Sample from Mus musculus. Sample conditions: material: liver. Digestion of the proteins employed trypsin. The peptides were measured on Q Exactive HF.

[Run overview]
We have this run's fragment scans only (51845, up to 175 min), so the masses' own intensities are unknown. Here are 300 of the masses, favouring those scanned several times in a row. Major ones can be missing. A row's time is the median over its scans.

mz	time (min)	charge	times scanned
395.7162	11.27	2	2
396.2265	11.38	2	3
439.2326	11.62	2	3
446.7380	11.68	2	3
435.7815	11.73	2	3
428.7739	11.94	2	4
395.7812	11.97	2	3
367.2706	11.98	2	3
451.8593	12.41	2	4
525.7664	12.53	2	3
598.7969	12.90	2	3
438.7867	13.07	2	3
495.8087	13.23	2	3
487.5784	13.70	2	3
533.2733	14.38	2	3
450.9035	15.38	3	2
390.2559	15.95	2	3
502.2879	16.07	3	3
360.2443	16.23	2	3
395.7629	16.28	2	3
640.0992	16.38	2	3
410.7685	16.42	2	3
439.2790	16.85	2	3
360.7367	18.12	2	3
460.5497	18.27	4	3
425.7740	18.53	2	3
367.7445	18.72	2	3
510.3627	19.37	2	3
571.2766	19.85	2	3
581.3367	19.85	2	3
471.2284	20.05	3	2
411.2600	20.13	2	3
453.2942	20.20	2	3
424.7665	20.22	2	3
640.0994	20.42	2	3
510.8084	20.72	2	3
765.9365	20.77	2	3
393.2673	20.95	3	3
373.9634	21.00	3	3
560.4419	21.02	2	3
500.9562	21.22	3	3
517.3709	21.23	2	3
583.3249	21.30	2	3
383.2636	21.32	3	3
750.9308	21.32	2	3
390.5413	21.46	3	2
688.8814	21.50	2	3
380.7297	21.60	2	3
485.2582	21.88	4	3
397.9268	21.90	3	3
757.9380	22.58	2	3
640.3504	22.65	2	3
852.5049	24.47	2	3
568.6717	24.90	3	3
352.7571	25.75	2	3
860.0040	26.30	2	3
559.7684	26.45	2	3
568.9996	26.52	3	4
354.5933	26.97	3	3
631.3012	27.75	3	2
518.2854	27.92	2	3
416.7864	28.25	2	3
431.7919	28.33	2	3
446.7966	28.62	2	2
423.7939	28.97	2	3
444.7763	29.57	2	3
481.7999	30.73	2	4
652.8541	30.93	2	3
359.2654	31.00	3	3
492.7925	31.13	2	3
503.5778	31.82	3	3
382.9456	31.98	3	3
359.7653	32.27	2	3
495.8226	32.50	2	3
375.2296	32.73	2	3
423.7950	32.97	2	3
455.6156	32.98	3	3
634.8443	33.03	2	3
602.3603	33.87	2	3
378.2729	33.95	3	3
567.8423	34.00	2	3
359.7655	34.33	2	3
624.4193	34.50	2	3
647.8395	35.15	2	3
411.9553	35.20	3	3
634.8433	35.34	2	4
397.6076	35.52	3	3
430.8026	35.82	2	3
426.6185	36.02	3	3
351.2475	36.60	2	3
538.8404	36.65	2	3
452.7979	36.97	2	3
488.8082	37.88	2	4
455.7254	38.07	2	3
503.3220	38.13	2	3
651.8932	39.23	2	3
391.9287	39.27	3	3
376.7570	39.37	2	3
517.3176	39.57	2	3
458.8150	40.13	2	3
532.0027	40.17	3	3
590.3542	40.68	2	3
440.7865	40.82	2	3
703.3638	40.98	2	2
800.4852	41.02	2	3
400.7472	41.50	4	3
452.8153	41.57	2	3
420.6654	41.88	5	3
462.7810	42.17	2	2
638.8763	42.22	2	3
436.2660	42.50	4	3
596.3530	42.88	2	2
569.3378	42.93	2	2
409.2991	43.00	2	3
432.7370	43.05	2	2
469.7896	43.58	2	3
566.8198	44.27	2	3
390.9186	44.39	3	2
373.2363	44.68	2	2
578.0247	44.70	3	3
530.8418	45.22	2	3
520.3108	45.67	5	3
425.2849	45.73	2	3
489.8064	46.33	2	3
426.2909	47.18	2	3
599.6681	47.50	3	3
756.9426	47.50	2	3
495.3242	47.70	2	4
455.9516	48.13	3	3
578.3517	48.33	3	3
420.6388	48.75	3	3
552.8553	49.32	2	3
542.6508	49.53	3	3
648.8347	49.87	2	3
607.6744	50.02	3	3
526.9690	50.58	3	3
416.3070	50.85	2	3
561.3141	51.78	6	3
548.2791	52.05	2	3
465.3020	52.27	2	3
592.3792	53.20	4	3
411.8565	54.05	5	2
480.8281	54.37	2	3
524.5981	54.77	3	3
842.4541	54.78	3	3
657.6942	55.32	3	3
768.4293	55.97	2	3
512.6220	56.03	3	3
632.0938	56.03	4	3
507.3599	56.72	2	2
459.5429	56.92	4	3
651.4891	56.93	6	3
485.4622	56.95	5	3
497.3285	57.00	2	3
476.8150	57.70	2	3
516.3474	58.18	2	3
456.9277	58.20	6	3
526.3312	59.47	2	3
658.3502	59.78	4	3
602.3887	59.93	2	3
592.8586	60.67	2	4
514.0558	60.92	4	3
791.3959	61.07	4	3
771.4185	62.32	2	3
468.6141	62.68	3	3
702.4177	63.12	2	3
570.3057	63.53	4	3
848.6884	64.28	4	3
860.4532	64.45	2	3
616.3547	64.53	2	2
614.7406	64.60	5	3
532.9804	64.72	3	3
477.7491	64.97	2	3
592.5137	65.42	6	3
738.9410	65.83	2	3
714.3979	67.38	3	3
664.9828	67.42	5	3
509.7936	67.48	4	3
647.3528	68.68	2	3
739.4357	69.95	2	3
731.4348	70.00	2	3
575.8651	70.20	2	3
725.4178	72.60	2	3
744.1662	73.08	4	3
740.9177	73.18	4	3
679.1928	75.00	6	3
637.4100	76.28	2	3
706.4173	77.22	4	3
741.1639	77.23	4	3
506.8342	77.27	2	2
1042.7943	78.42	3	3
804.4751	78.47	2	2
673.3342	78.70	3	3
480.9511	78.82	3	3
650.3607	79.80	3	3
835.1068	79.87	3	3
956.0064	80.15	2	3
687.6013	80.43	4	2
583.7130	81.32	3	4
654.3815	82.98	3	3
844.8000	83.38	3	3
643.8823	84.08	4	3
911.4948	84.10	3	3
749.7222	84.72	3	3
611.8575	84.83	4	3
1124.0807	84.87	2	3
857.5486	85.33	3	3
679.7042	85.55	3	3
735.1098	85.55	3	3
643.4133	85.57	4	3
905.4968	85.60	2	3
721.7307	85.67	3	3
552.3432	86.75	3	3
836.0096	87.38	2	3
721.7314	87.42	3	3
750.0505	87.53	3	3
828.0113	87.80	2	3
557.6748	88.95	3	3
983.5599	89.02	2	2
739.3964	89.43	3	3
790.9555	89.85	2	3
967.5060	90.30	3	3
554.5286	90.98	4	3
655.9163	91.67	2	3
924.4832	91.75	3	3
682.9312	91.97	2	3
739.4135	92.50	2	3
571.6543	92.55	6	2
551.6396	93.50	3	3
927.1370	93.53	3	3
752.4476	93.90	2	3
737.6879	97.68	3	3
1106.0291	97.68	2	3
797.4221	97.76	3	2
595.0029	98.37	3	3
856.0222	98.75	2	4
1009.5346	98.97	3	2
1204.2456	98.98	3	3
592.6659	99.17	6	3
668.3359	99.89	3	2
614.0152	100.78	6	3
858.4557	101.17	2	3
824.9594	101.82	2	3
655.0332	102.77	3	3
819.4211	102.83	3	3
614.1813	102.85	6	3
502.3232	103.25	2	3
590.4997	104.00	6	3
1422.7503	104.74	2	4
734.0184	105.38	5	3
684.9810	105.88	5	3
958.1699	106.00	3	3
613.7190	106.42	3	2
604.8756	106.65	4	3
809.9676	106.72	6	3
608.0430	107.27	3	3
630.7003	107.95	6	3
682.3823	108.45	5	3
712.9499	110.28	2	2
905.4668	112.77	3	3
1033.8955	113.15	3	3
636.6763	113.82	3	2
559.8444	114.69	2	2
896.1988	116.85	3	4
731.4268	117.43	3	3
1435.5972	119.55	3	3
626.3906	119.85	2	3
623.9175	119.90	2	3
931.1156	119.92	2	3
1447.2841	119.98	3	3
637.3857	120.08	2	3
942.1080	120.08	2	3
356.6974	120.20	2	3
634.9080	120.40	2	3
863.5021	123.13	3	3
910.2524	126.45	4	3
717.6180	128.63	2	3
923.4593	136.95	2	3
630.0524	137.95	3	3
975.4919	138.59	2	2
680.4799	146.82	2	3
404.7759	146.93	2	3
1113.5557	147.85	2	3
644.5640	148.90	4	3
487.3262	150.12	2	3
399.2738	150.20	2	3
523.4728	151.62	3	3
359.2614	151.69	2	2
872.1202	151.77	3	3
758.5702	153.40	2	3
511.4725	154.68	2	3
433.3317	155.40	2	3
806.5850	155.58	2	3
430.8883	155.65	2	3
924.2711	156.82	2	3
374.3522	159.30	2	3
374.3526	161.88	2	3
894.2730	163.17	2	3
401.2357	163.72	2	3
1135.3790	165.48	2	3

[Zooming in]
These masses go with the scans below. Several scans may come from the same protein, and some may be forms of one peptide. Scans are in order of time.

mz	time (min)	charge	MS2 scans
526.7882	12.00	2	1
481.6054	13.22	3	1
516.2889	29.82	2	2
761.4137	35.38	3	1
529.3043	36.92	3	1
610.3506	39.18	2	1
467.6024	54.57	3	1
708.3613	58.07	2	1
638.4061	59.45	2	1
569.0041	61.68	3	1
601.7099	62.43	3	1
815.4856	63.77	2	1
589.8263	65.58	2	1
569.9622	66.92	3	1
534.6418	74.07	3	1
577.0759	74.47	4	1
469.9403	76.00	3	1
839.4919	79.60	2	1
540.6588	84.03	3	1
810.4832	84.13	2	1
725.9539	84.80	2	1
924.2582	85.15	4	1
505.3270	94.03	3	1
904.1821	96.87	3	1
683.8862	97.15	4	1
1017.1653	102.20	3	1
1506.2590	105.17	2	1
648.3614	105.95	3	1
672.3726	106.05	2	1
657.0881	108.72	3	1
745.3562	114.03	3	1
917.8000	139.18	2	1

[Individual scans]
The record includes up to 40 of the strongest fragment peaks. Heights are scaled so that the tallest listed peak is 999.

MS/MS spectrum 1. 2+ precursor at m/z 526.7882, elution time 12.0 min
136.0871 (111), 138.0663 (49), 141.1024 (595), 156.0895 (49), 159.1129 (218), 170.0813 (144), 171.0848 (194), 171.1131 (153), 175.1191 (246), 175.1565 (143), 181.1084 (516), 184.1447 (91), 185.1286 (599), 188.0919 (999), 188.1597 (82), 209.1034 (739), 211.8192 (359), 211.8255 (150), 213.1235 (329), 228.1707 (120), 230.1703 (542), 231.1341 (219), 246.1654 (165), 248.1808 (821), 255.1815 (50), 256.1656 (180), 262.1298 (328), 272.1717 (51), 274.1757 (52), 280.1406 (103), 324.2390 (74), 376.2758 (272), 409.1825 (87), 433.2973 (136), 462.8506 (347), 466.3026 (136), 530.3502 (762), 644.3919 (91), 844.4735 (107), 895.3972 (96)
Fragment assignments:
mz,ion
181.1084,a2+
209.1034,b2+
230.1703,whole tag
262.1298,b3-H2O+
280.1406,b3+
376.2758,y1+
409.1825,b4+
433.2973,y2+
530.3502,y3+
644.3919,y4+
844.4735,y6+
Interpretation: HAAENPGK(tmt)
How sure: 99%
Protein: Heterogeneous nuclear ribonucleoprotein U (Hnrnpu, Q8VEK3)

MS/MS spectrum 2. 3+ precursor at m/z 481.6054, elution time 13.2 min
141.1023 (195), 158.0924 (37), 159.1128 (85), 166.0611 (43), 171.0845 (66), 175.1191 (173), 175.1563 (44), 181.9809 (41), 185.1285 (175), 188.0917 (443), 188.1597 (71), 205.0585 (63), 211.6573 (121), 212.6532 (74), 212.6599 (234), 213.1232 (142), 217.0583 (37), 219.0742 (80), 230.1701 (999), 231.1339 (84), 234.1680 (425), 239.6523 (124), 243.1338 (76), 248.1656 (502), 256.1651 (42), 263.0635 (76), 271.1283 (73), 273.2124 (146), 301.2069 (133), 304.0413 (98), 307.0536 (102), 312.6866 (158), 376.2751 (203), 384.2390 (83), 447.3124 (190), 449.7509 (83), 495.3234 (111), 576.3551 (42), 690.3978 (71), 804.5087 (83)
Fragment assignments:
mz,ion
230.1701,whole tag
239.6523,b2-NH3++
248.1656,b2++
312.6866,b3++
376.2751,y1+
447.3124,y2+
495.3234,b2+
576.3551,y3+
690.3978,y4+
Interpretation: K(tmt)HEENEAK(tmt)
How sure: 50%
Lower-ranked matches: (tmt)-KHEENEAK(tmt) 40%
Protein: Early endosome antigen 1 (Eea1, Q8BL66)

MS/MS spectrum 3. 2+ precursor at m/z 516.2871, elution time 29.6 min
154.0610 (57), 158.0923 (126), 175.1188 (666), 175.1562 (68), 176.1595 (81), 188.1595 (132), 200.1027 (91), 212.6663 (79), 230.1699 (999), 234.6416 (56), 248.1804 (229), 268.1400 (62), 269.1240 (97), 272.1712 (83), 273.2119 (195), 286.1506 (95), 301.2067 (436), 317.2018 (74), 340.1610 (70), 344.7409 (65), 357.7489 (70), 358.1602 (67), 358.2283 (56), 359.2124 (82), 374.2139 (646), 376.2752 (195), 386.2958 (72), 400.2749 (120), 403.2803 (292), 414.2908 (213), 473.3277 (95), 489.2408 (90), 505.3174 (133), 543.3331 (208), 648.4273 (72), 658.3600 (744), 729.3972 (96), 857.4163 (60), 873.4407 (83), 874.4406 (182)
Fragment assignments:
mz,ion
158.0923,y1-NH3+
175.1188,y1+
200.1027,AQ internal
230.1699,whole tag
273.2119,a1+
286.1506,y2-NH3+
301.2067,b1+
358.1602,LED internal
374.2139,y3+
386.2958,a2+
414.2908,b2+
489.2408,y4+
543.3331,b3+
658.3600,b4+
729.3972,b5+
Interpretation: (tmt)-ALEDAQR
How sure: 99%
Protein: Early endosome antigen 1 (Eea1, Q8BL66)

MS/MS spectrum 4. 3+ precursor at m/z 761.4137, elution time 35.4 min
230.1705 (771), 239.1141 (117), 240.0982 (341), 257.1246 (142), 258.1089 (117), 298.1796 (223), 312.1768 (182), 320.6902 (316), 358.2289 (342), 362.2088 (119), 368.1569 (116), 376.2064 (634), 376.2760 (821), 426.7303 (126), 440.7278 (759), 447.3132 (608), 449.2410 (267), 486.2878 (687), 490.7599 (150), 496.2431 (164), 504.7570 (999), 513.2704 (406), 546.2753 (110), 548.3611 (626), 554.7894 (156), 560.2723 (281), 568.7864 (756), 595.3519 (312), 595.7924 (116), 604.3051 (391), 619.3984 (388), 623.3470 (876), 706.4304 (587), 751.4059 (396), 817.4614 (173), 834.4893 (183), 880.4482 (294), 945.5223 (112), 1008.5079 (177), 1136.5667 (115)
Fragment assignments:
mz,ion
230.1705,whole tag
240.0982,QE-H2O internal
257.1246,QQ internal
258.1089,QE internal
312.1768,b3++
358.2289,b1+
376.2064,b4++
376.2760,y1+
440.7278,b5++
447.3132,y2+
486.2878,b2+
496.2431,b6-NH3++
504.7570,b6++
548.3611,y3+
560.2723,b7-NH3++
568.7864,b7++
595.3519,a3+
595.7924,b8-NH3++
604.3051,b8++
619.3984,y4+
623.3470,b3+
706.4304,y5+
751.4059,b4+
817.4614,y6-NH3+
834.4893,y6+
880.4482,b5+
945.5223,y7-NH3+
1008.5079,b6+
1136.5667,b7+
Interpretation: (tmt)-QQHQEQQALQQSATAK(tmt)
How sure: 99%
Protein: Early endosome antigen 1 (Eea1, Q8BL66)

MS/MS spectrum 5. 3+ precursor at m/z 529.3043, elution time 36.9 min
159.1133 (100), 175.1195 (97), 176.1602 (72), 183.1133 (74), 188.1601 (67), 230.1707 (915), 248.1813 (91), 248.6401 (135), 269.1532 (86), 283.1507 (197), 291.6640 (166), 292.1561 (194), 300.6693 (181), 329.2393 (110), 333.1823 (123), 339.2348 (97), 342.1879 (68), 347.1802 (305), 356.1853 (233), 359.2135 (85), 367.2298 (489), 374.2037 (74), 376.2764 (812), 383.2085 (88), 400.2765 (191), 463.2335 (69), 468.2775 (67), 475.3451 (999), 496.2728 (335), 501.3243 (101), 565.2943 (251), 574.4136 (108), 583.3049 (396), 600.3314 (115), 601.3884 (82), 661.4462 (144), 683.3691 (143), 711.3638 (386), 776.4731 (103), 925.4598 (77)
Fragment assignments:
mz,ion
230.1707,whole tag
248.6401,b2++
283.1507,b3-H2O++
292.1561,b3++
339.2348,a1+
347.1802,b4-H2O++
356.1853,b4++
367.2298,b1+
376.2764,y1+
463.2335,b6++
468.2775,a2+
475.3451,y2+
496.2728,b2+
565.2943,b3-H2O+
574.4136,y3+
583.3049,b3+
661.4462,y4+
683.3691,a4+
711.3638,b4+
776.4731,y5+
925.4598,b6+
Interpretation: (tmt)-HESQVDSVVK(tmt)
How sure: 99%
Protein: Receptor expression-enhancing protein (Reep5, G3X8R0)

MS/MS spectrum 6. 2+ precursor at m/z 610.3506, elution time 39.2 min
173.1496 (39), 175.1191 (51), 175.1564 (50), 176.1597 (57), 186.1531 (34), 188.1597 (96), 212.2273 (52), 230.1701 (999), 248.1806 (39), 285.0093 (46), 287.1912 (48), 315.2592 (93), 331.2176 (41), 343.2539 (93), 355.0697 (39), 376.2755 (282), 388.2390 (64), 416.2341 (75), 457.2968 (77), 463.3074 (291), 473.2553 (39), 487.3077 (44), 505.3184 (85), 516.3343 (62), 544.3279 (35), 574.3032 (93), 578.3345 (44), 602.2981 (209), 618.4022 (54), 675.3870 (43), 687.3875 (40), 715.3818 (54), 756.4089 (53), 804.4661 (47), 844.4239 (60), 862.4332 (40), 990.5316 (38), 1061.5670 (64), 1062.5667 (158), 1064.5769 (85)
Fragment assignments:
mz,ion
230.1701,whole tag
287.1912,b1+
376.2755,y1+
388.2390,a2+
416.2341,b2+
473.2553,b3+
487.3077,y2-H2O+
505.3184,y2+
574.3032,a4+
602.2981,b4+
618.4022,y3+
687.3875,a5+
715.3818,b5+
804.4661,y5+
844.4239,b6+
Interpretation: (tmt)-GEGEIEK(tmt)
How sure: 99%
Protein: Early endosome antigen 1 (Eea1, Q8BL66)

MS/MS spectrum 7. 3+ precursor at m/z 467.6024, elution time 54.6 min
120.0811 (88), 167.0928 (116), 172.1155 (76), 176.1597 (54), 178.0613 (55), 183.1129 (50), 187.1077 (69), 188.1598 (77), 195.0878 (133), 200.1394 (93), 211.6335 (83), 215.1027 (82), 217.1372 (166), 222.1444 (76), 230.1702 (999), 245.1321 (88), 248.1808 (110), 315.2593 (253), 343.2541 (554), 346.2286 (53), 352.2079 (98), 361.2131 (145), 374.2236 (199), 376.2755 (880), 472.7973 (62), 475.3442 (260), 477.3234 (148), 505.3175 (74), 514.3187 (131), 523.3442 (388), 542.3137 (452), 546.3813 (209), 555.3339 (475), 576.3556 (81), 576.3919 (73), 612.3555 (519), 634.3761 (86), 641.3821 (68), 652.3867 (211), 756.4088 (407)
Fragment assignments:
mz,ion
120.0811,Imm-F
167.0928,GH-CO internal
195.0878,GH internal
230.1702,whole tag
315.2593,a1+
343.2541,b1+
376.2755,y1+
523.3442,y2+
555.3339,b3+
612.3555,b4+
634.3761,y3-H2O+
652.3867,y3+
Interpretation: (tmt)-LPDGHEFK(tmt)
How sure: 99%
Protein: Galectin-1 (Lgals1, P16045)
Looks chimeric with: (tmt)-GSPAVDVAVK(tmt) (3+, m/z 467.62): b2+ 374.2236, y2+ 475.3442, b4+ 542.3137, y3+ 546.3813, b5+ 641.3821, b6+ 756.4088

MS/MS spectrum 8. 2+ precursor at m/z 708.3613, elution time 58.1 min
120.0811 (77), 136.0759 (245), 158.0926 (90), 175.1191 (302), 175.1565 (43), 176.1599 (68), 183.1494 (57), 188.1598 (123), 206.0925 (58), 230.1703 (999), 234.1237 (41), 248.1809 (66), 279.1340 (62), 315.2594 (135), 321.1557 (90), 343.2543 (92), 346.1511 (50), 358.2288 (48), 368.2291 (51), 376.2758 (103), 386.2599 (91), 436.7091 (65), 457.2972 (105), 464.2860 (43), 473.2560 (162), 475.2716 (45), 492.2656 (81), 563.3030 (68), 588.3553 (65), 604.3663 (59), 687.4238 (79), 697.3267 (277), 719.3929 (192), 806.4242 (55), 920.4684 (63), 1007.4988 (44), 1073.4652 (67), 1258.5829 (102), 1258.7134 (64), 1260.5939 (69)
Fragment assignments:
mz,ion
120.0811,Imm-F
136.0759,Imm-Y
158.0926,y1-NH3+
175.1191,y1+
230.1703,whole tag
315.2594,a1+
321.1557,y2-NH3+
343.2543,b1+
457.2972,b2+
604.3663,b3+
697.3267,y6+
719.3929,b4+
806.4242,b5+
920.4684,b6+
1007.4988,b7+
1073.4652,y9+
Interpretation: (tmt)-INFDSNSAYR
How sure: 99%
Protein: Succinate--CoA ligase [ADP-forming] subunit beta, mitochondrial (Sucla2, Q9Z2I9)

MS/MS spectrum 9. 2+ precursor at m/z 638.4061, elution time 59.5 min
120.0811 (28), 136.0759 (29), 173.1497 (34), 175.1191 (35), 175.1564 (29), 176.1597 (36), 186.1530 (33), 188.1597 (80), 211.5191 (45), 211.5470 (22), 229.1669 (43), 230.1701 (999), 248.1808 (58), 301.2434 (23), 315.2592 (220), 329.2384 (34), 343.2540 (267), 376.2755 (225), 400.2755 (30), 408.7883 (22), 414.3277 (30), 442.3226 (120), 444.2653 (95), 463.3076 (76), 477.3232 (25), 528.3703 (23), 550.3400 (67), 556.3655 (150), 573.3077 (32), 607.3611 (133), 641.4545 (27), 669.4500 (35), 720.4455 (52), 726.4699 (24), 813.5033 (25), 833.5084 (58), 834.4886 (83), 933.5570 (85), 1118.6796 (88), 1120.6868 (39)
Fragment assignments:
mz,ion
230.1701,whole tag
315.2592,a1+
343.2540,b1+
376.2755,y1+
414.3277,a2+
442.3226,b2+
463.3076,y2+
528.3703,a3+
550.3400,y3+
556.3655,b3+
607.3611,y4+
641.4545,a4+
669.4500,b4+
720.4455,y5+
726.4699,b5+
813.5033,b6+
834.4886,y6+
933.5570,y7+
Interpretation: (tmt)-IVNLGSSK(tmt)
How sure: 99%
Protein: PHD finger-like domain-containing protein 5A (Phf5a, P83870)

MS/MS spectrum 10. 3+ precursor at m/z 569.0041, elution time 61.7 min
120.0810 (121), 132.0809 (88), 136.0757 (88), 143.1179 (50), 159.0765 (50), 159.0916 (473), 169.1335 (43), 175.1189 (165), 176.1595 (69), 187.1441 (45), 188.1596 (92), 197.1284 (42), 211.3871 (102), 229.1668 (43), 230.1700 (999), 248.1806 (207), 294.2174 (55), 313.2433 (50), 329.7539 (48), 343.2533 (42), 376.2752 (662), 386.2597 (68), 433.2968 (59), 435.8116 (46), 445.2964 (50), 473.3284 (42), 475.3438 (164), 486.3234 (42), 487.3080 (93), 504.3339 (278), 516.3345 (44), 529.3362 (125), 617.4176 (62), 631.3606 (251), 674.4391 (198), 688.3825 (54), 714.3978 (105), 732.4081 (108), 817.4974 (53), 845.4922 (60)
Fragment assignments:
mz,ion
159.0765,SA internal
159.0916,Imm-W
230.1700,whole tag
376.2752,y1+
445.2964,b2+
486.3234,y2-H2O+
487.3080,y6++
504.3339,y2+
516.3345,b3+
617.4176,y3+
631.3606,b4+
674.4391,y4+
714.3978,b5-H2O+
732.4081,b5+
817.4974,a6+
845.4922,b6+
Interpretation: K(tmt)SADTLWGIQK(tmt)
How sure: 95%
Protein: L-lactate dehydrogenase A chain (Ldha, P06151)

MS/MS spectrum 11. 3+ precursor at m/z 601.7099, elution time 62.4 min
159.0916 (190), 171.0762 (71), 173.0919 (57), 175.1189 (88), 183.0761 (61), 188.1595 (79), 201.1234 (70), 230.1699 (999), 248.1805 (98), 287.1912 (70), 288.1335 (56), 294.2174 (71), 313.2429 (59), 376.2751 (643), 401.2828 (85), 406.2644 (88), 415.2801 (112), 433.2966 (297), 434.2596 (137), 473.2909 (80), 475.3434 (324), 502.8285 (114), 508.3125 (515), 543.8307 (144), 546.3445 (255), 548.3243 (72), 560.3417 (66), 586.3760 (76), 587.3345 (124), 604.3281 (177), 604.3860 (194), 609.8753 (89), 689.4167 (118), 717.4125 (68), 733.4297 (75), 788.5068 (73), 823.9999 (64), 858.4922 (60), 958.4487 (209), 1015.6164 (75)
Fragment assignments:
mz,ion
230.1699,whole tag
294.2174,b1++
376.2751,y1+
415.2801,b3++
475.3434,y2+
508.3125,b5++
543.8307,b6++
586.3760,y3-H2O+
604.3860,y3+
788.5068,y5+
1015.6164,b5+
Interpretation: (tmt)-K(tmt)LEADALEVK(tmt)
How sure: 99%
Protein: Early endosome antigen 1 (Eea1, Q8BL66)

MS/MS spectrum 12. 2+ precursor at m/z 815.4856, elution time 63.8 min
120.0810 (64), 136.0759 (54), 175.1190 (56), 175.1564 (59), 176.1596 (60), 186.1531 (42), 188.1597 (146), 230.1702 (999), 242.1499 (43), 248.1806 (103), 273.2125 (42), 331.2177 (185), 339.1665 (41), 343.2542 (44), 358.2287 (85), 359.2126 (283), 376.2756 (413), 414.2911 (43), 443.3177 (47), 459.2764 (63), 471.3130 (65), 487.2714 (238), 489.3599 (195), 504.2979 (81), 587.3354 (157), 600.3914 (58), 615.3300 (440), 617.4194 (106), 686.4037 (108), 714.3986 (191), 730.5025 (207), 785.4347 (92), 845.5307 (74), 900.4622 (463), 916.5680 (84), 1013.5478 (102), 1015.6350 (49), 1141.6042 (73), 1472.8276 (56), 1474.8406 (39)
Fragment assignments:
mz,ion
230.1702,whole tag
242.1499,LQ internal
331.2177,a1+
359.2126,b1+
376.2756,y1+
459.2764,a2+
487.2714,b2+
489.3599,y2+
587.3354,a3+
600.3914,y3-NH3+
615.3300,b3+
617.4194,y3+
686.4037,a4+
714.3986,b4+
730.5025,y4+
785.4347,b5+
845.5307,y5+
900.4622,b6+
916.5680,y6+
1013.5478,b7+
1015.6350,y7+
1141.6042,b8+
Interpretation: (tmt)-EQQVADLQLK(tmt)
How sure: 99%
Protein: Early endosome antigen 1 (Eea1, Q8BL66)

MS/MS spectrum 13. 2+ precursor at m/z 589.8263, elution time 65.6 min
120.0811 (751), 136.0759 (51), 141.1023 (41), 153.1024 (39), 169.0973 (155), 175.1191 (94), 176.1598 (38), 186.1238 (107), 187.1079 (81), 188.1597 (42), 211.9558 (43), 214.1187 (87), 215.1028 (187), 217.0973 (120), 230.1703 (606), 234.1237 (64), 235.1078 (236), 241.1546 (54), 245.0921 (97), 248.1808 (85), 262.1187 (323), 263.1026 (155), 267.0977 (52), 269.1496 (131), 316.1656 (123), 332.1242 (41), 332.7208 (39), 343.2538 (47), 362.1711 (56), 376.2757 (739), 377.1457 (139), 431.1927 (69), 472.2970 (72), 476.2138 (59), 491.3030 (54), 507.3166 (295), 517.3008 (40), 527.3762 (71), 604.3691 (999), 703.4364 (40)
Fragment assignments:
mz,ion
120.0811,Imm-F
186.1238,NV-CO internal
187.1079,a2+
214.1187,NV internal
215.1028,b2+
230.1703,whole tag
234.1237,FN-CO internal
235.1078,DF-CO internal
262.1187,FN internal
263.1026,DF internal
362.1711,b3+
376.2757,y1+
377.1457,DFN internal
476.2138,b4+
507.3166,y2+
604.3691,y3+
703.4364,y4+
Interpretation: VDFNVPMK(tmt)
How sure: 99%
Protein: Phosphoglycerate kinase 1 (Pgk1, P09411) (or a close relative)

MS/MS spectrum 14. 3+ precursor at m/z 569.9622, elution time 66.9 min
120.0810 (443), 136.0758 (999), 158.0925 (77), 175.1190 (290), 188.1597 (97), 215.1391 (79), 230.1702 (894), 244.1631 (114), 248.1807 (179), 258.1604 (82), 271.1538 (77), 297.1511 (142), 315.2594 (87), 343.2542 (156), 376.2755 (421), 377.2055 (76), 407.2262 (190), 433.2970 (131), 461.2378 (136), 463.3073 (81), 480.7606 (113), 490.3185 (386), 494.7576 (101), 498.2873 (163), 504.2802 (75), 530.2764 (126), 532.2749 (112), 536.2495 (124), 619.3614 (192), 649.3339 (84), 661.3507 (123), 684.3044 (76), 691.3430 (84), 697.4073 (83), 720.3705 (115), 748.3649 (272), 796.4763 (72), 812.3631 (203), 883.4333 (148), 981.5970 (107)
Fragment assignments:
mz,ion
120.0810,Imm-F
136.0758,Imm-Y
158.0925,y1-NH3+
175.1190,y1+
230.1702,whole tag
258.1604,b2++
494.7576,b5++
498.2873,b2-NH3+
530.2764,b6++
536.2495,y4+
649.3339,y5+
661.3507,b3-NH3+
720.3705,y6+
Interpretation: (tmt)-REYYFAITMER
How sure: 98%
Protein: Succinate--CoA ligase [ADP-forming] subunit beta, mitochondrial (Sucla2, Q9Z2I9)

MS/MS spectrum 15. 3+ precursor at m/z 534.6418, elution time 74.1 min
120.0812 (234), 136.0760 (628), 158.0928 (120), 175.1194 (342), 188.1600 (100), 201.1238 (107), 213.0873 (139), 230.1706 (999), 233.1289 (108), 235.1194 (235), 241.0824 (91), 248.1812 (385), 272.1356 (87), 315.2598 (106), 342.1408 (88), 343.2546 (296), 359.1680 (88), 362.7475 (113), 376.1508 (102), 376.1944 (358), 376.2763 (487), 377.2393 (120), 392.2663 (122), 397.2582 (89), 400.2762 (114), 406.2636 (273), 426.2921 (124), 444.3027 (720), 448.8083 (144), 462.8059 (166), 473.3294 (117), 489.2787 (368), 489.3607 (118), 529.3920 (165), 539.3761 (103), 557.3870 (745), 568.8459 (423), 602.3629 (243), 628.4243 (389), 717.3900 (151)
Fragment assignments:
mz,ion
158.0928,y1-NH3+
175.1194,y1+
201.1238,IS internal
230.1706,whole tag
272.1356,y2-NH3+
315.2598,a1+
343.2546,b1+
359.1680,y3-NH3+
376.1944,y3+
426.2921,b2-H2O+
444.3027,b2+
489.2787,y4+
529.3920,a3+
539.3761,b3-H2O+
557.3870,b3+
602.3629,y5+
628.4243,b4+
717.3900,y6+
Interpretation: (tmt)-LTLAQEDLISNR
How sure: 99%
Protein: Early endosome antigen 1 (Eea1, Q8BL66)

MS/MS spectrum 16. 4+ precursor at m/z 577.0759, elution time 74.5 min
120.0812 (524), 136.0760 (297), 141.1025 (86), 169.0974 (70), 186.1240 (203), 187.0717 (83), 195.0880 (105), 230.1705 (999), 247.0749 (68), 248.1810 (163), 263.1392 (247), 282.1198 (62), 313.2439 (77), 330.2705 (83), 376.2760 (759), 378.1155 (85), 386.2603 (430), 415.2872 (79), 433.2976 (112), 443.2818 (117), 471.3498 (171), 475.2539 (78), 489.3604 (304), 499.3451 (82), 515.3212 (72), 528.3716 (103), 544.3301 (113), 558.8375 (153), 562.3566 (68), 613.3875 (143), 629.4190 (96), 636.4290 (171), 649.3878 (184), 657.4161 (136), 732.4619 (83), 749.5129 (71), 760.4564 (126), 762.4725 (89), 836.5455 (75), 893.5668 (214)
Fragment assignments:
mz,ion
120.0812,Imm-F
230.1705,whole tag
282.1198,HGS internal
376.2760,y1+
378.1155,MMD internal
471.3498,b2+
489.3604,y2+
528.3716,b3+
544.3301,K(tmt)GE internal
629.4190,a4+
636.4290,y3+
657.4161,b4+
749.5129,y4+
836.5455,y5+
893.5668,y6+
Interpretation: LK(tmt)GEMMDLQHGSLFLK(tmt)
How sure: 99%
Protein: L-lactate dehydrogenase A chain (Ldha, P06151)

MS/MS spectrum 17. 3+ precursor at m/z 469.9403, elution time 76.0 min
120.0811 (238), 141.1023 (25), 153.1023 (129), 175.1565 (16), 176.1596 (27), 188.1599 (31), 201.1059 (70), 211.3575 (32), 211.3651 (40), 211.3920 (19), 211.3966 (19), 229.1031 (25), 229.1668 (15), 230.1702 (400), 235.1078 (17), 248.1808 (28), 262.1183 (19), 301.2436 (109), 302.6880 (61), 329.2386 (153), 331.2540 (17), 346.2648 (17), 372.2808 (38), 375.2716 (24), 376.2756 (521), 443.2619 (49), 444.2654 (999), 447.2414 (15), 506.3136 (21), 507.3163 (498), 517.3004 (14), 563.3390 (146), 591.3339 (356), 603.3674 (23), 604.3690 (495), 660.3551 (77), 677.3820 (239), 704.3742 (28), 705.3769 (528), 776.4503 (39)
Relative to scan 13, the neutral mass is about 229.16 Da heavier. Recurring here: that scan's y1+, y2+ and y3+. Moved by the same mass: scan 13's b2+ to 444.2654, b3+ to 591.3339, b4+ to 705.3769.
Fragment assignments:
mz,ion
120.0811,Imm-F
230.1702,whole tag
262.1183,FN internal
301.2436,a1+
302.6880,y3++
329.2386,b1+
376.2756,y1+
444.2654,b2+
507.3163,y2+
563.3390,a3+
591.3339,b3+
604.3690,y3+
677.3820,a4+
705.3769,b4+
Interpretation: (tmt)-VDFNVPMK(tmt)
How sure: 99%
Protein: Phosphoglycerate kinase 1 (Pgk1, P09411) (or a close relative)

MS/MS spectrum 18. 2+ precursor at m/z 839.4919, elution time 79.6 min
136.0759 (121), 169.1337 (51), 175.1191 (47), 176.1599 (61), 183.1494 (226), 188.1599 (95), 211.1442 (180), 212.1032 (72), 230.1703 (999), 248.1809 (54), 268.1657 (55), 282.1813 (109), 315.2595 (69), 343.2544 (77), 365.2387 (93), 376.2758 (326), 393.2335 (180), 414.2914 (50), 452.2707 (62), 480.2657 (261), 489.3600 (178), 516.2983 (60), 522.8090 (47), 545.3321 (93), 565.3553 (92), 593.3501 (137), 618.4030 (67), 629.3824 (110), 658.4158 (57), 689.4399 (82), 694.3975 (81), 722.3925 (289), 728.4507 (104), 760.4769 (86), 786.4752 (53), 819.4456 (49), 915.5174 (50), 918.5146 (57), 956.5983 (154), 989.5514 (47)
Fragment assignments:
mz,ion
136.0759,Imm-Y
230.1703,whole tag
268.1657,PVA internal
365.2387,a1+
376.2758,y1+
393.2335,b1+
452.2707,a2+
480.2657,b2+
489.3600,y2+
565.3553,a3+
593.3501,b3+
618.4030,y3+
689.4399,y4+
694.3975,a4+
722.3925,b4+
760.4769,y5+
819.4456,b5+
918.5146,b6+
956.5983,y7+
989.5514,b7+
Interpretation: (tmt)-YSLEPVAAELK(tmt)
How sure: 99%
Protein: Phosphoglycerate kinase 1 (Pgk1, P09411)

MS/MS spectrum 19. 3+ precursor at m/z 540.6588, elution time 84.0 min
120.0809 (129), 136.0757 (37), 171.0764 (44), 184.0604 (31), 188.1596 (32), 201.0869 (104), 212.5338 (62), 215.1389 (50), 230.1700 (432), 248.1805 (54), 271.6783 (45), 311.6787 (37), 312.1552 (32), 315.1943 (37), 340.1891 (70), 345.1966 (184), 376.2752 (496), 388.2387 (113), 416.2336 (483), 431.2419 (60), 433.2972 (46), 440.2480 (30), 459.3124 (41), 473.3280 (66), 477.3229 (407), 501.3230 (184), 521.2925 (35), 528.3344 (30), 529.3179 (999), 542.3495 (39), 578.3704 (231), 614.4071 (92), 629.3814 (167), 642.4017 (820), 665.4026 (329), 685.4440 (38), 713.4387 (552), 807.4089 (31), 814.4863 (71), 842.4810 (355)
Fragment assignments:
mz,ion
201.0869,AE internal
230.1700,whole tag
345.1966,b1+
376.2752,y1+
388.2387,a2+
416.2336,b2+
459.3124,y2-H2O+
477.3229,y2+
501.3230,a3+
529.3179,b3+
578.3704,y3+
614.4071,a4+
629.3814,y10-H2O++
642.4017,b4+
665.4026,y4+
685.4440,a5+
713.4387,b5+
814.4863,a6+
842.4810,b6+
Interpretation: (tmt)-DALLAELSTTK(tmt)
How sure: 99%
Protein: Early endosome antigen 1 (Eea1, Q8BL66)

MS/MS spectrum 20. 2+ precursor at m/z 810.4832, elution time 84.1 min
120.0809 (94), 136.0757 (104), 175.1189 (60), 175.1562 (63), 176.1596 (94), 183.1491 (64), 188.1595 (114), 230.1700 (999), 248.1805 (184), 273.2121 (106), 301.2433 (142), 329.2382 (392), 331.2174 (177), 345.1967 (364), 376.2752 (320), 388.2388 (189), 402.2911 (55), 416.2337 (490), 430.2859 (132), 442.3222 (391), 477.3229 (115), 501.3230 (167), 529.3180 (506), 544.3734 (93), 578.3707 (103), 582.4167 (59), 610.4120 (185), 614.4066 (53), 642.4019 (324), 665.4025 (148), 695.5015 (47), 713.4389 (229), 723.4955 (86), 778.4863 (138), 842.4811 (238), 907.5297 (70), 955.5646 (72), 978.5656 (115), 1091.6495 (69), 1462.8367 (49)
The same neutral mass as scan 19, at another charge and at about the same time. The peaks in common include scan 19's b3+, b4+, b5+, b6+, y1+, y2+, y3+ and y4+.
Fragment assignments:
mz,ion
230.1700,whole tag
345.1967,b1+
376.2752,y1+
388.2388,a2+
416.2337,b2+
477.3229,y2+
501.3230,a3+
529.3180,b3+
578.3707,y3+
614.4066,a4+
642.4019,b4+
665.4025,y4+
713.4389,b5+
778.4863,y5+
842.4811,b6+
907.5297,y6+
955.5646,b7+
978.5656,y7+
1091.6495,y8+
Interpretation: (tmt)-DALLAELSTTK(tmt)
How sure: 99%
Protein: Early endosome antigen 1 (Eea1, Q8BL66)

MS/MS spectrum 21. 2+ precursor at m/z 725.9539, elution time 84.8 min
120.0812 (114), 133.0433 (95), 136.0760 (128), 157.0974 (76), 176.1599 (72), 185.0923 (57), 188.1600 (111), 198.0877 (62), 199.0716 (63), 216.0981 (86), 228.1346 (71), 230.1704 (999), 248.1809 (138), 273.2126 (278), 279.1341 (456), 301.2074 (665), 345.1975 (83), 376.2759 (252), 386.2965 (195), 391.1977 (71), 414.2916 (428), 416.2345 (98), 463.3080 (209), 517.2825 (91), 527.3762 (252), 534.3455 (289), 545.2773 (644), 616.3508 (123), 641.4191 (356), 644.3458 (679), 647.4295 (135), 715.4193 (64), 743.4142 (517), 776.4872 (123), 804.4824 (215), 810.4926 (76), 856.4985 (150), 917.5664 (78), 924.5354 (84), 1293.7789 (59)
Fragment assignments:
mz,ion
136.0760,Imm-Y
228.1346,LN internal
230.1704,whole tag
273.2126,a1+
301.2074,b1+
376.2759,y1+
386.2965,a2+
391.1977,LNY internal
414.2916,b2+
463.3080,y2+
527.3762,b3+
534.3455,y3+
641.4191,b4+
647.4295,y4+
776.4872,a5+
804.4824,b5+
810.4926,y5+
917.5664,b6+
924.5354,y6+
Interpretation: (tmt)-AILNYIASK(tmt)
How sure: 99%
Protein: Glutathione S-transferase A3 (Gsta3, P30115)

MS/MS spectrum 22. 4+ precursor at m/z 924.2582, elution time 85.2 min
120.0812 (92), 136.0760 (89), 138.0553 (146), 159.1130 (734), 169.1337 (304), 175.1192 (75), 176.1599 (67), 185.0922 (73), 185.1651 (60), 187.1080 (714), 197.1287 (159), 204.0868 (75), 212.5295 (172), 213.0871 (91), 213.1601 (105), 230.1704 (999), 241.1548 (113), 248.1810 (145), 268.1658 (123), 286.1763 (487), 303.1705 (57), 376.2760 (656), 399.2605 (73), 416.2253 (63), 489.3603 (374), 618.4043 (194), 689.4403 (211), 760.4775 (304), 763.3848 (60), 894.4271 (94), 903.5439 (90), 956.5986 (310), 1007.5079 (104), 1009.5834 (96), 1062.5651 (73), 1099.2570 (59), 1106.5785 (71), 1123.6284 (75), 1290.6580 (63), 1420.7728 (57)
Relative to scan 18, this peptide measures about 2016.03 Da heavier. Recurring here: that scan's y1+, y2+, y3+, y4+, y5+ and y7+.
Fragment assignments:
mz,ion
136.0760,Imm-Y
159.1130,a2+
169.1337,VP-CO internal
185.0922,PD-CO internal
185.1651,VL-CO internal
187.1080,b2+
197.1287,VP internal
213.0871,PD internal
213.1601,VL internal
230.1704,whole tag
268.1658,b3-H2O+
286.1763,b3+
376.2760,y1+
399.2605,b4+
489.3603,y2+
618.4043,y3+
689.4403,y4+
760.4775,y5+
903.5439,y12++
956.5986,y7+
1009.5834,y14++
1099.2570,y26+++
1123.6284,y16++
Interpretation: SVVLMSHLGRPDGVPMPDK(tmt)YSLEPVAAELK(tmt)
How sure: 90%
Protein: Phosphoglycerate kinase 1 (Pgk1, P09411)

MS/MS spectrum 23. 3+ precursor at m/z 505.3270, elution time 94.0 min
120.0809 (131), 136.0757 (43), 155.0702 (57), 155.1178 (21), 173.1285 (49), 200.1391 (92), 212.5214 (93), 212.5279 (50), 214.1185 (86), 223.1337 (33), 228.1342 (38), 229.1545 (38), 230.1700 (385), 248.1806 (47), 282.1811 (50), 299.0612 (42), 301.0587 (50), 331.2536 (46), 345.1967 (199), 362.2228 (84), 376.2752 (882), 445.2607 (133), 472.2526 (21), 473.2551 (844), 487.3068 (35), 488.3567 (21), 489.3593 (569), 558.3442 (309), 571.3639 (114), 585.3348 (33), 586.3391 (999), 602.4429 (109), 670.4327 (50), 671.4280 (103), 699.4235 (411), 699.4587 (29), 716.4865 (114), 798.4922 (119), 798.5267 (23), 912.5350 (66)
Fragment assignments:
mz,ion
200.1391,NL-CO internal
214.1185,VN internal
228.1342,NL internal
230.1700,whole tag
345.1967,b1+
376.2752,y1+
445.2607,a2+
473.2551,b2+
489.3593,y2+
558.3442,a3+
586.3391,b3+
602.4429,y3+
671.4280,a4+
699.4235,b4+
699.4587,y4-NH3+
716.4865,y4+
798.4922,b5+
798.5267,y5-NH3+
912.5350,b6+
Interpretation: (tmt)-DQLIVNLLK(tmt)
How sure: 99%
Protein: L-lactate dehydrogenase A chain (Ldha, P06151)

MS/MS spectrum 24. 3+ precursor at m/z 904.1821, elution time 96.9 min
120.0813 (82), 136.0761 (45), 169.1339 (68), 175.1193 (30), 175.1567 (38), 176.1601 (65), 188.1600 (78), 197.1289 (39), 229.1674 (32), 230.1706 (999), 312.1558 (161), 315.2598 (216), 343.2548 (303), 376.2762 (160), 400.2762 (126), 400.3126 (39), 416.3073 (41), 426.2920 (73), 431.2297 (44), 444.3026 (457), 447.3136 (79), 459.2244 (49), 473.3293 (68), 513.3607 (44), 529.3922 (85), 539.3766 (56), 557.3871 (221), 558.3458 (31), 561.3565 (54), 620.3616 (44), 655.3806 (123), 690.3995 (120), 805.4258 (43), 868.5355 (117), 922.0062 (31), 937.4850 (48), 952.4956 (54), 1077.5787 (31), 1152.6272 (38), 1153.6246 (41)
Fragment assignments:
mz,ion
120.0813,Imm-F
169.1339,PV-CO internal
197.1289,PV internal
230.1706,whole tag
312.1558,PVD internal
315.2598,a1+
343.2548,b1+
376.2762,y1+
416.3073,a2+
426.2920,b2-H2O+
444.3026,b2+
447.3136,y2+
459.2244,PVDF internal
529.3922,a3+
539.3766,b3-H2O+
557.3871,b3+
561.3565,y3+
620.3616,DK(tmt)F internal
655.3806,y7++
690.3995,y4+
805.4258,y5+
868.5355,b6+
922.0062,y12++
952.4956,y6+
1077.5787,y15++
Interpretation: (tmt)-ITLPVDFVTADK(tmt)FDENAK(tmt)
How sure: 99%
Protein: Phosphoglycerate kinase 1 (Pgk1, P09411)

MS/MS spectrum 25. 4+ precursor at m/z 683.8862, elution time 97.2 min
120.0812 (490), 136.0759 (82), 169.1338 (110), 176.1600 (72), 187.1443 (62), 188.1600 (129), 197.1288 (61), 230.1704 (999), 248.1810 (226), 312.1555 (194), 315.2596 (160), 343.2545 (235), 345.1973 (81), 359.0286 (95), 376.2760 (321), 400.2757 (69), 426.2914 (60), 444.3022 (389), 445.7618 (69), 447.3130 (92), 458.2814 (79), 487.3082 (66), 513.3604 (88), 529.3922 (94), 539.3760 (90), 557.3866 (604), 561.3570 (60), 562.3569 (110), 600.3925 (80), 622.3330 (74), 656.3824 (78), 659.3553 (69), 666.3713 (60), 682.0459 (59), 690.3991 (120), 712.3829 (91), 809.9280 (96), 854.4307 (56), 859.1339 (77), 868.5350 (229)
Compared with scan 24, the neutral mass is about 21.99 Da heavier. The peaks in common include scan 24's b1+, b2+, b3+, b6+, y1+, y2+ and y3+. Moved by the same mass, divided by the ion's charge: scan 24's y4+ to 712.3829, y7++ to 666.3713.
Fragment assignments:
mz,ion
120.0812,Imm-F
169.1338,PV-CO internal
197.1288,PV internal
230.1704,whole tag
312.1555,PVD internal
315.2596,a1+
343.2545,b1+
376.2760,y1+
426.2914,b2-H2O+
444.3022,b2+
447.3130,y2+
529.3922,a3+
539.3760,b3-H2O+
557.3866,b3+
561.3570,y3+
622.3330,y12+++
666.3713,y7++
712.3829,y4+
809.9280,y10++
868.5350,b6+
Interpretation: (tmt)-ITLPVDFVTADK(tmt)FDENAK(tmt) with a sodium ion in place of a proton (+21.982 Da) (unlocalised)
How sure: 90%
Protein: Phosphoglycerate kinase 1 (Pgk1, P09411)

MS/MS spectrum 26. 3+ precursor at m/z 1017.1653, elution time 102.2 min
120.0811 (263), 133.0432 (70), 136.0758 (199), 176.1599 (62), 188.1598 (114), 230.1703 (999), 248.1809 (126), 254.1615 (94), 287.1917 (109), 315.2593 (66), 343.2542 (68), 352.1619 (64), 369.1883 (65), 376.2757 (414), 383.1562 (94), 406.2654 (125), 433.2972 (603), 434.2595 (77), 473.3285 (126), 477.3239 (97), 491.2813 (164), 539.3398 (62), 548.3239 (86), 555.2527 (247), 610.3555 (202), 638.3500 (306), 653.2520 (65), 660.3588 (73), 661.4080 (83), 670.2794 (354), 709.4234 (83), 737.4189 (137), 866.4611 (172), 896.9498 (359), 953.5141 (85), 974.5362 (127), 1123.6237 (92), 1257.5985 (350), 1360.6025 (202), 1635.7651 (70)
Fragment assignments:
mz,ion
120.0811,Imm-F
136.0758,Imm-Y
230.1703,whole tag
254.1615,PR internal
287.1917,b1+
369.1883,DPR internal
376.2757,y1+
406.2654,a2+
433.2972,y2+
434.2595,b2+
491.2813,b3+
548.3239,y3+
555.2527,PRDAD internal
610.3555,a4+
638.3500,b4+
661.4080,y4+
670.2794,PRDADD internal
709.4234,a5+
737.4189,b5+
866.4611,b6+
896.9498,y14++
953.5141,y6+
1123.6237,y8+
1257.5985,b9+
Interpretation: (tmt)-GFGFVEFEDPRDADDAVYELDGK(tmt)
How sure: 99%
Protein: Serine/arginine-rich splicing factor 5 (Srsf5, O35326)

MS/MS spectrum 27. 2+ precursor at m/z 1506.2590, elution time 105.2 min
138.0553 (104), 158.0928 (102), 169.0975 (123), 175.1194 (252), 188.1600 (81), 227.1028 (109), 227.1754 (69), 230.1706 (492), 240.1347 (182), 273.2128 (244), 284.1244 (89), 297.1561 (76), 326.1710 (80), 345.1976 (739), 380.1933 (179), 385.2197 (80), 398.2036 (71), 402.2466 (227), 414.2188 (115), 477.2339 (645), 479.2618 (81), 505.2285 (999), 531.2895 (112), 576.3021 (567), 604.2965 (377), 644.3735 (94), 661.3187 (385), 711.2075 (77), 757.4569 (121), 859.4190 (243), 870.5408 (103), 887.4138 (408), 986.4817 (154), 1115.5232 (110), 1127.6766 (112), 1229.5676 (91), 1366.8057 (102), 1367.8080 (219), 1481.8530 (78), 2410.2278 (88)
Fragment assignments:
mz,ion
158.0928,y1-NH3+
169.0975,PA internal
175.1194,y1+
227.1028,PE internal
227.1754,IL internal
230.1706,whole tag
240.1347,PAA internal
284.1244,GPE internal
297.1561,PAAG internal
326.1710,PEV internal
345.1976,b1+
385.2197,y3-NH3+
398.2036,PAAGT internal
402.2466,y3+
477.2339,a2+
505.2285,b2+
531.2895,y4+
576.3021,a3+
604.2965,b3+
644.3735,y5+
661.3187,b4+
757.4569,y6+
859.4190,a6+
870.5408,y7+
887.4138,b6+
986.4817,b7+
1115.5232,b8+
1127.6766,y10+
1229.5676,b9+
1366.8057,y13+
Interpretation: (tmt)-DC(cam)VGPEVENAC(cam)ANPAAGTVILLENLR
How sure: 99%
Protein: Phosphoglycerate kinase 1 (Pgk1, P09411)

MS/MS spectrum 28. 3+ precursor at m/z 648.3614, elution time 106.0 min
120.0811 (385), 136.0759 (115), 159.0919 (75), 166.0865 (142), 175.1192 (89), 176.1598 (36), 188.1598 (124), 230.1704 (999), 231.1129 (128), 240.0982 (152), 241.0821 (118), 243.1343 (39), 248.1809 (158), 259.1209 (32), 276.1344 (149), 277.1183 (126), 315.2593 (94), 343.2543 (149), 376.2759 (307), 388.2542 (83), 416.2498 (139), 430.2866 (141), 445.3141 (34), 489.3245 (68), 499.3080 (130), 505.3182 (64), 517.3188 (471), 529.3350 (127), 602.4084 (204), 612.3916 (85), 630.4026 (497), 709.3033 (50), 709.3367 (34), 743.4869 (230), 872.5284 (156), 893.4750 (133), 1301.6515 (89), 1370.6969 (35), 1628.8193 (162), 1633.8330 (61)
Fragment assignments:
mz,ion
175.1192,y1+
230.1704,whole tag
315.2593,a1+
343.2543,b1+
430.2866,b2+
489.3245,a3+
499.3080,b3-H2O+
517.3188,b3+
743.4869,y6+
Interpretation: (tmt)-LSSSGC(cam)EHLTVRLVR
How sure: 80%

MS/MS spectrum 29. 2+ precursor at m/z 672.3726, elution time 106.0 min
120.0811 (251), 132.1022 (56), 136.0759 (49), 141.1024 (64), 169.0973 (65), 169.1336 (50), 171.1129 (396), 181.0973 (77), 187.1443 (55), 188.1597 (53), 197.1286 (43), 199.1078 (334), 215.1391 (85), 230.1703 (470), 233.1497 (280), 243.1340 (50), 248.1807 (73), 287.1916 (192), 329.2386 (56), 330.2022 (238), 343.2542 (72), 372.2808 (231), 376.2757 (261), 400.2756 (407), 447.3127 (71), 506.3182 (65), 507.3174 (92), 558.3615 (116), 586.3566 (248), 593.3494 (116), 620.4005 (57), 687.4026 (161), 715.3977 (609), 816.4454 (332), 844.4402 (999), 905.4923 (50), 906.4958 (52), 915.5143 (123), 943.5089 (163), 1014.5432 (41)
Fragment assignments:
mz,ion
132.1022,y1+
141.1024,AP-CO internal
169.0973,AP internal
171.1129,VA internal
181.0973,PT-H2O internal
199.1078,PT internal
215.1391,y2-H2O+
230.1703,whole tag
233.1497,y2+
287.1916,b1+
330.2022,y3+
372.2808,a2+
400.2756,b2+
558.3615,a3+
586.3566,b3+
687.4026,a4+
715.3977,b4+
816.4454,a5+
844.4402,b5+
915.5143,a6+
943.5089,b6+
1014.5432,b7+
Interpretation: (tmt)-GLWEEVAPTL
How sure: 99%
Protein: Guanidinoacetate N-methyltransferase (Gamt, O35969)

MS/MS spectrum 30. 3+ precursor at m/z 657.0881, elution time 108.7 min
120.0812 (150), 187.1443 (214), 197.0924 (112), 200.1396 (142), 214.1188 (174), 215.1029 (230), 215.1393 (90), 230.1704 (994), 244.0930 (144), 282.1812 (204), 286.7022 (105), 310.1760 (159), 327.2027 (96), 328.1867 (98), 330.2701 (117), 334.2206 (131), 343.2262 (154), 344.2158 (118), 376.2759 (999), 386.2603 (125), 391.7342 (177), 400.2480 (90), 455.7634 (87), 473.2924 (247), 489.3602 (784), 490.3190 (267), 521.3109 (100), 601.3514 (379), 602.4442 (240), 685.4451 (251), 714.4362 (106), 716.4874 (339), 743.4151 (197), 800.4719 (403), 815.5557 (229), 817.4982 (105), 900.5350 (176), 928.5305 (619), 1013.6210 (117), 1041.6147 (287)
Compared with scan 23, the neutral mass is about 455.28 Da heavier. Recurring here: that scan's y1+, y2+, y3+ and y4+. Shifted by that mass: that scan's b1+ to 800.4719 (b5+ here), b2+ to 928.5305 (b6+ here), b3+ to 1041.6147 (b7+ here).
Fragment assignments:
mz,ion
187.1443,TL-CO internal
197.0924,b2-H2O+
214.1188,VN internal
215.1029,b2+
215.1393,TL internal
230.1704,whole tag
244.0930,DQ internal
310.1760,b3-H2O+
327.2027,IVN internal
328.1867,b3+
334.2206,b4-H2O++
343.2262,b4++
376.2759,y1+
391.7342,b5-H2O++
455.7634,b6-H2O++
473.2924,K(tmt)D internal
489.3602,y2+
521.3109,b7++
601.3514,K(tmt)DQ internal
602.4442,y3+
685.4451,b4+
714.4362,LK(tmt)DQ internal
716.4874,y4+
800.4719,b5+
815.5557,y5+
900.5350,a6+
928.5305,b6+
1013.6210,a7+
1041.6147,b7+
Interpretation: (ac)-ATLK(tmt)DQLIVNLLK(tmt)
How sure: 99%
Protein: L-lactate dehydrogenase A chain (Ldha, P06151)

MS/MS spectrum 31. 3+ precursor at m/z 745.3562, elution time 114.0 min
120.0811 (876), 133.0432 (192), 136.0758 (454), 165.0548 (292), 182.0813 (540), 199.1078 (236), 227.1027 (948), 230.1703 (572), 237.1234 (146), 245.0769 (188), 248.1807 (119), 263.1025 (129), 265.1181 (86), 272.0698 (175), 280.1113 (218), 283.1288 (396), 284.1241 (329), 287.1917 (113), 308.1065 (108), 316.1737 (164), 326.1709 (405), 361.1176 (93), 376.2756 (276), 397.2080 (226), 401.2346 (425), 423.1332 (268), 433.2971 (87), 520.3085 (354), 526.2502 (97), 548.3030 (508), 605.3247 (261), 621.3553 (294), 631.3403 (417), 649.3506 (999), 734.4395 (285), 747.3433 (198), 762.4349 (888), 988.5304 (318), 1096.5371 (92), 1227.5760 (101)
Fragment assignments:
mz,ion
120.0811,Imm-F
133.0432,Imm-C(cam)
136.0758,Imm-Y
182.0813,y1+
199.1078,PE-CO internal
227.1027,PE internal
230.1703,whole tag
245.0769,DE internal
263.1025,FD internal
265.1181,y2-H2O+
280.1113,C(cam)F-CO internal
283.1288,y2+
287.1917,b1+
308.1065,C(cam)F internal
326.1709,PEV internal
361.1176,AEC(cam) internal
397.2080,PEVA internal
401.2346,b2+
423.1332,C(cam)FD internal
520.3085,a3+
526.2502,PEVAE internal
548.3030,b3+
621.3553,a4+
631.3403,b4-H2O+
649.3506,b4+
734.4395,a5+
762.4349,b5+
988.5304,b7+
Interpretation: (tmt)-GNFTLPEVAEC(cam)FDEITY
How sure: 99%
Protein: Heterogeneous nuclear ribonucleoprotein U (Hnrnpu, Q8VEK3)

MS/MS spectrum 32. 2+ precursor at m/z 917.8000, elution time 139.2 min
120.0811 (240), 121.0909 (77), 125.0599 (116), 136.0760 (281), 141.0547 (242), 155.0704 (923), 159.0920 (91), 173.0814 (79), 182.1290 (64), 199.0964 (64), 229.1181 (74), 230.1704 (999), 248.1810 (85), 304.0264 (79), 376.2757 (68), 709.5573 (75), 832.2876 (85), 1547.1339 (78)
Fragment assignments: nothing assigned
Interpretation: none found

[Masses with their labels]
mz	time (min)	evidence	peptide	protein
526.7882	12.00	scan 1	HAAENPGK(tmt)	Hnrnpu
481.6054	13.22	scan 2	K(tmt)HEENEAK(tmt) (site uncertain)	Eea1
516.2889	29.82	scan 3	(tmt)-ALEDAQR	Eea1
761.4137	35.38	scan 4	(tmt)-QQHQEQQALQQSATAK(tmt)	Eea1
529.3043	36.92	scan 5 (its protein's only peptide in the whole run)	(tmt)-HESQVDSVVK(tmt)	Reep5 (rests on one peptide)
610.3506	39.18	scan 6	(tmt)-GEGEIEK(tmt)	Eea1
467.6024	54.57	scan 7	(tmt)-LPDGHEFK(tmt)	Lgals1
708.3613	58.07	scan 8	(tmt)-INFDSNSAYR	Sucla2
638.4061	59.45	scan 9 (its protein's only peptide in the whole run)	(tmt)-IVNLGSSK(tmt)	Phf5a (rests on one peptide)
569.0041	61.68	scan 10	K(tmt)SADTLWGIQK(tmt)	Ldha
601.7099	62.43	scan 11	(tmt)-K(tmt)LEADALEVK(tmt)	Eea1
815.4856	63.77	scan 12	(tmt)-EQQVADLQLK(tmt)	Eea1
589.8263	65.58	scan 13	VDFNVPMK(tmt)	Pgk1 (or a close relative)
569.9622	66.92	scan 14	(tmt)-REYYFAITMER	Sucla2
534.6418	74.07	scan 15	(tmt)-LTLAQEDLISNR	Eea1
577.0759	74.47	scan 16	LK(tmt)GEMMDLQHGSLFLK(tmt)	Ldha
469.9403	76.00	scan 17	(tmt)-VDFNVPMK(tmt)	Pgk1 (or a close relative)
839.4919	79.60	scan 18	(tmt)-YSLEPVAAELK(tmt)	Pgk1
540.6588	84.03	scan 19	(tmt)-DALLAELSTTK(tmt)	Eea1
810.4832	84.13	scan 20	(tmt)-DALLAELSTTK(tmt)	Eea1
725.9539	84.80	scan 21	(tmt)-AILNYIASK(tmt)	Gsta3
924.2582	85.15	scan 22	SVVLMSHLGRPDGVPMPDK(tmt)YSLEPVAAELK(tmt)	Pgk1
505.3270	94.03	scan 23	(tmt)-DQLIVNLLK(tmt)	Ldha
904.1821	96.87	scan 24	(tmt)-ITLPVDFVTADK(tmt)FDENAK(tmt)	Pgk1
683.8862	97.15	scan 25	(tmt)-ITLPVDFVTADK(tmt)FDENAK(tmt), carrying a sodium ion in place of a proton (+21.982 Da) at an undetermined site	Pgk1
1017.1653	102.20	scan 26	(tmt)-GFGFVEFEDPRDADDAVYELDGK(tmt)	Srsf5
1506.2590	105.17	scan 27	(tmt)-DC(cam)VGPEVENAC(cam)ANPAAGTVILLENLR	Pgk1
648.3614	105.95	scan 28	(tmt)-LSSSGC(cam)EHLTVRLVR (uncertain)	-
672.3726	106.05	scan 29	(tmt)-GLWEEVAPTL	Gamt
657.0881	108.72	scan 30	(ac)-ATLK(tmt)DQLIVNLLK(tmt)	Ldha
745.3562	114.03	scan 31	(tmt)-GNFTLPEVAEC(cam)FDEITY	Hnrnpu
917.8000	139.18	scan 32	not assigned	-

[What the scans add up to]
- Scans 1 and 31: 2 peptides of Heterogeneous nuclear ribonucleoprotein U (Hnrnpu, Q8VEK3). These scans cover residues 493-500 and 614-630 of its 800 residues.
- Scans 2, 3, 4, 6, 11, 12, 15, 19 and 20: 8 peptides of Early endosome antigen 1 (Eea1, Q8BL66). These scans cover residues 452-461, 488-503, 734-743, 849-859, 1056-1067, 1104-1110, 1231-1238 and 1302-1308 of its 1411 residues.
- Scans 8 and 14: 2 peptides of Succinate--CoA ligase [ADP-forming] subunit beta, mitochondrial (Sucla2, Q9Z2I9). These scans cover residues 165-175 and 275-284 of its 463 residues.
- Scans 10, 16, 23 and 30: 4 peptides of L-lactate dehydrogenase A chain (Ldha, P06151). These scans cover residues 2-14, 58-73 and 318-328 of its 332 residues.
- Scans 13, 17, 18, 22, 24, 25 and 27: 5 peptides of Phosphoglycerate kinase 1 (Pgk1, P09411). These scans cover residues 23-30, 57-86, 98-123 and 280-297 of its 417 residues. 1 of the peptides could also come from a close relative.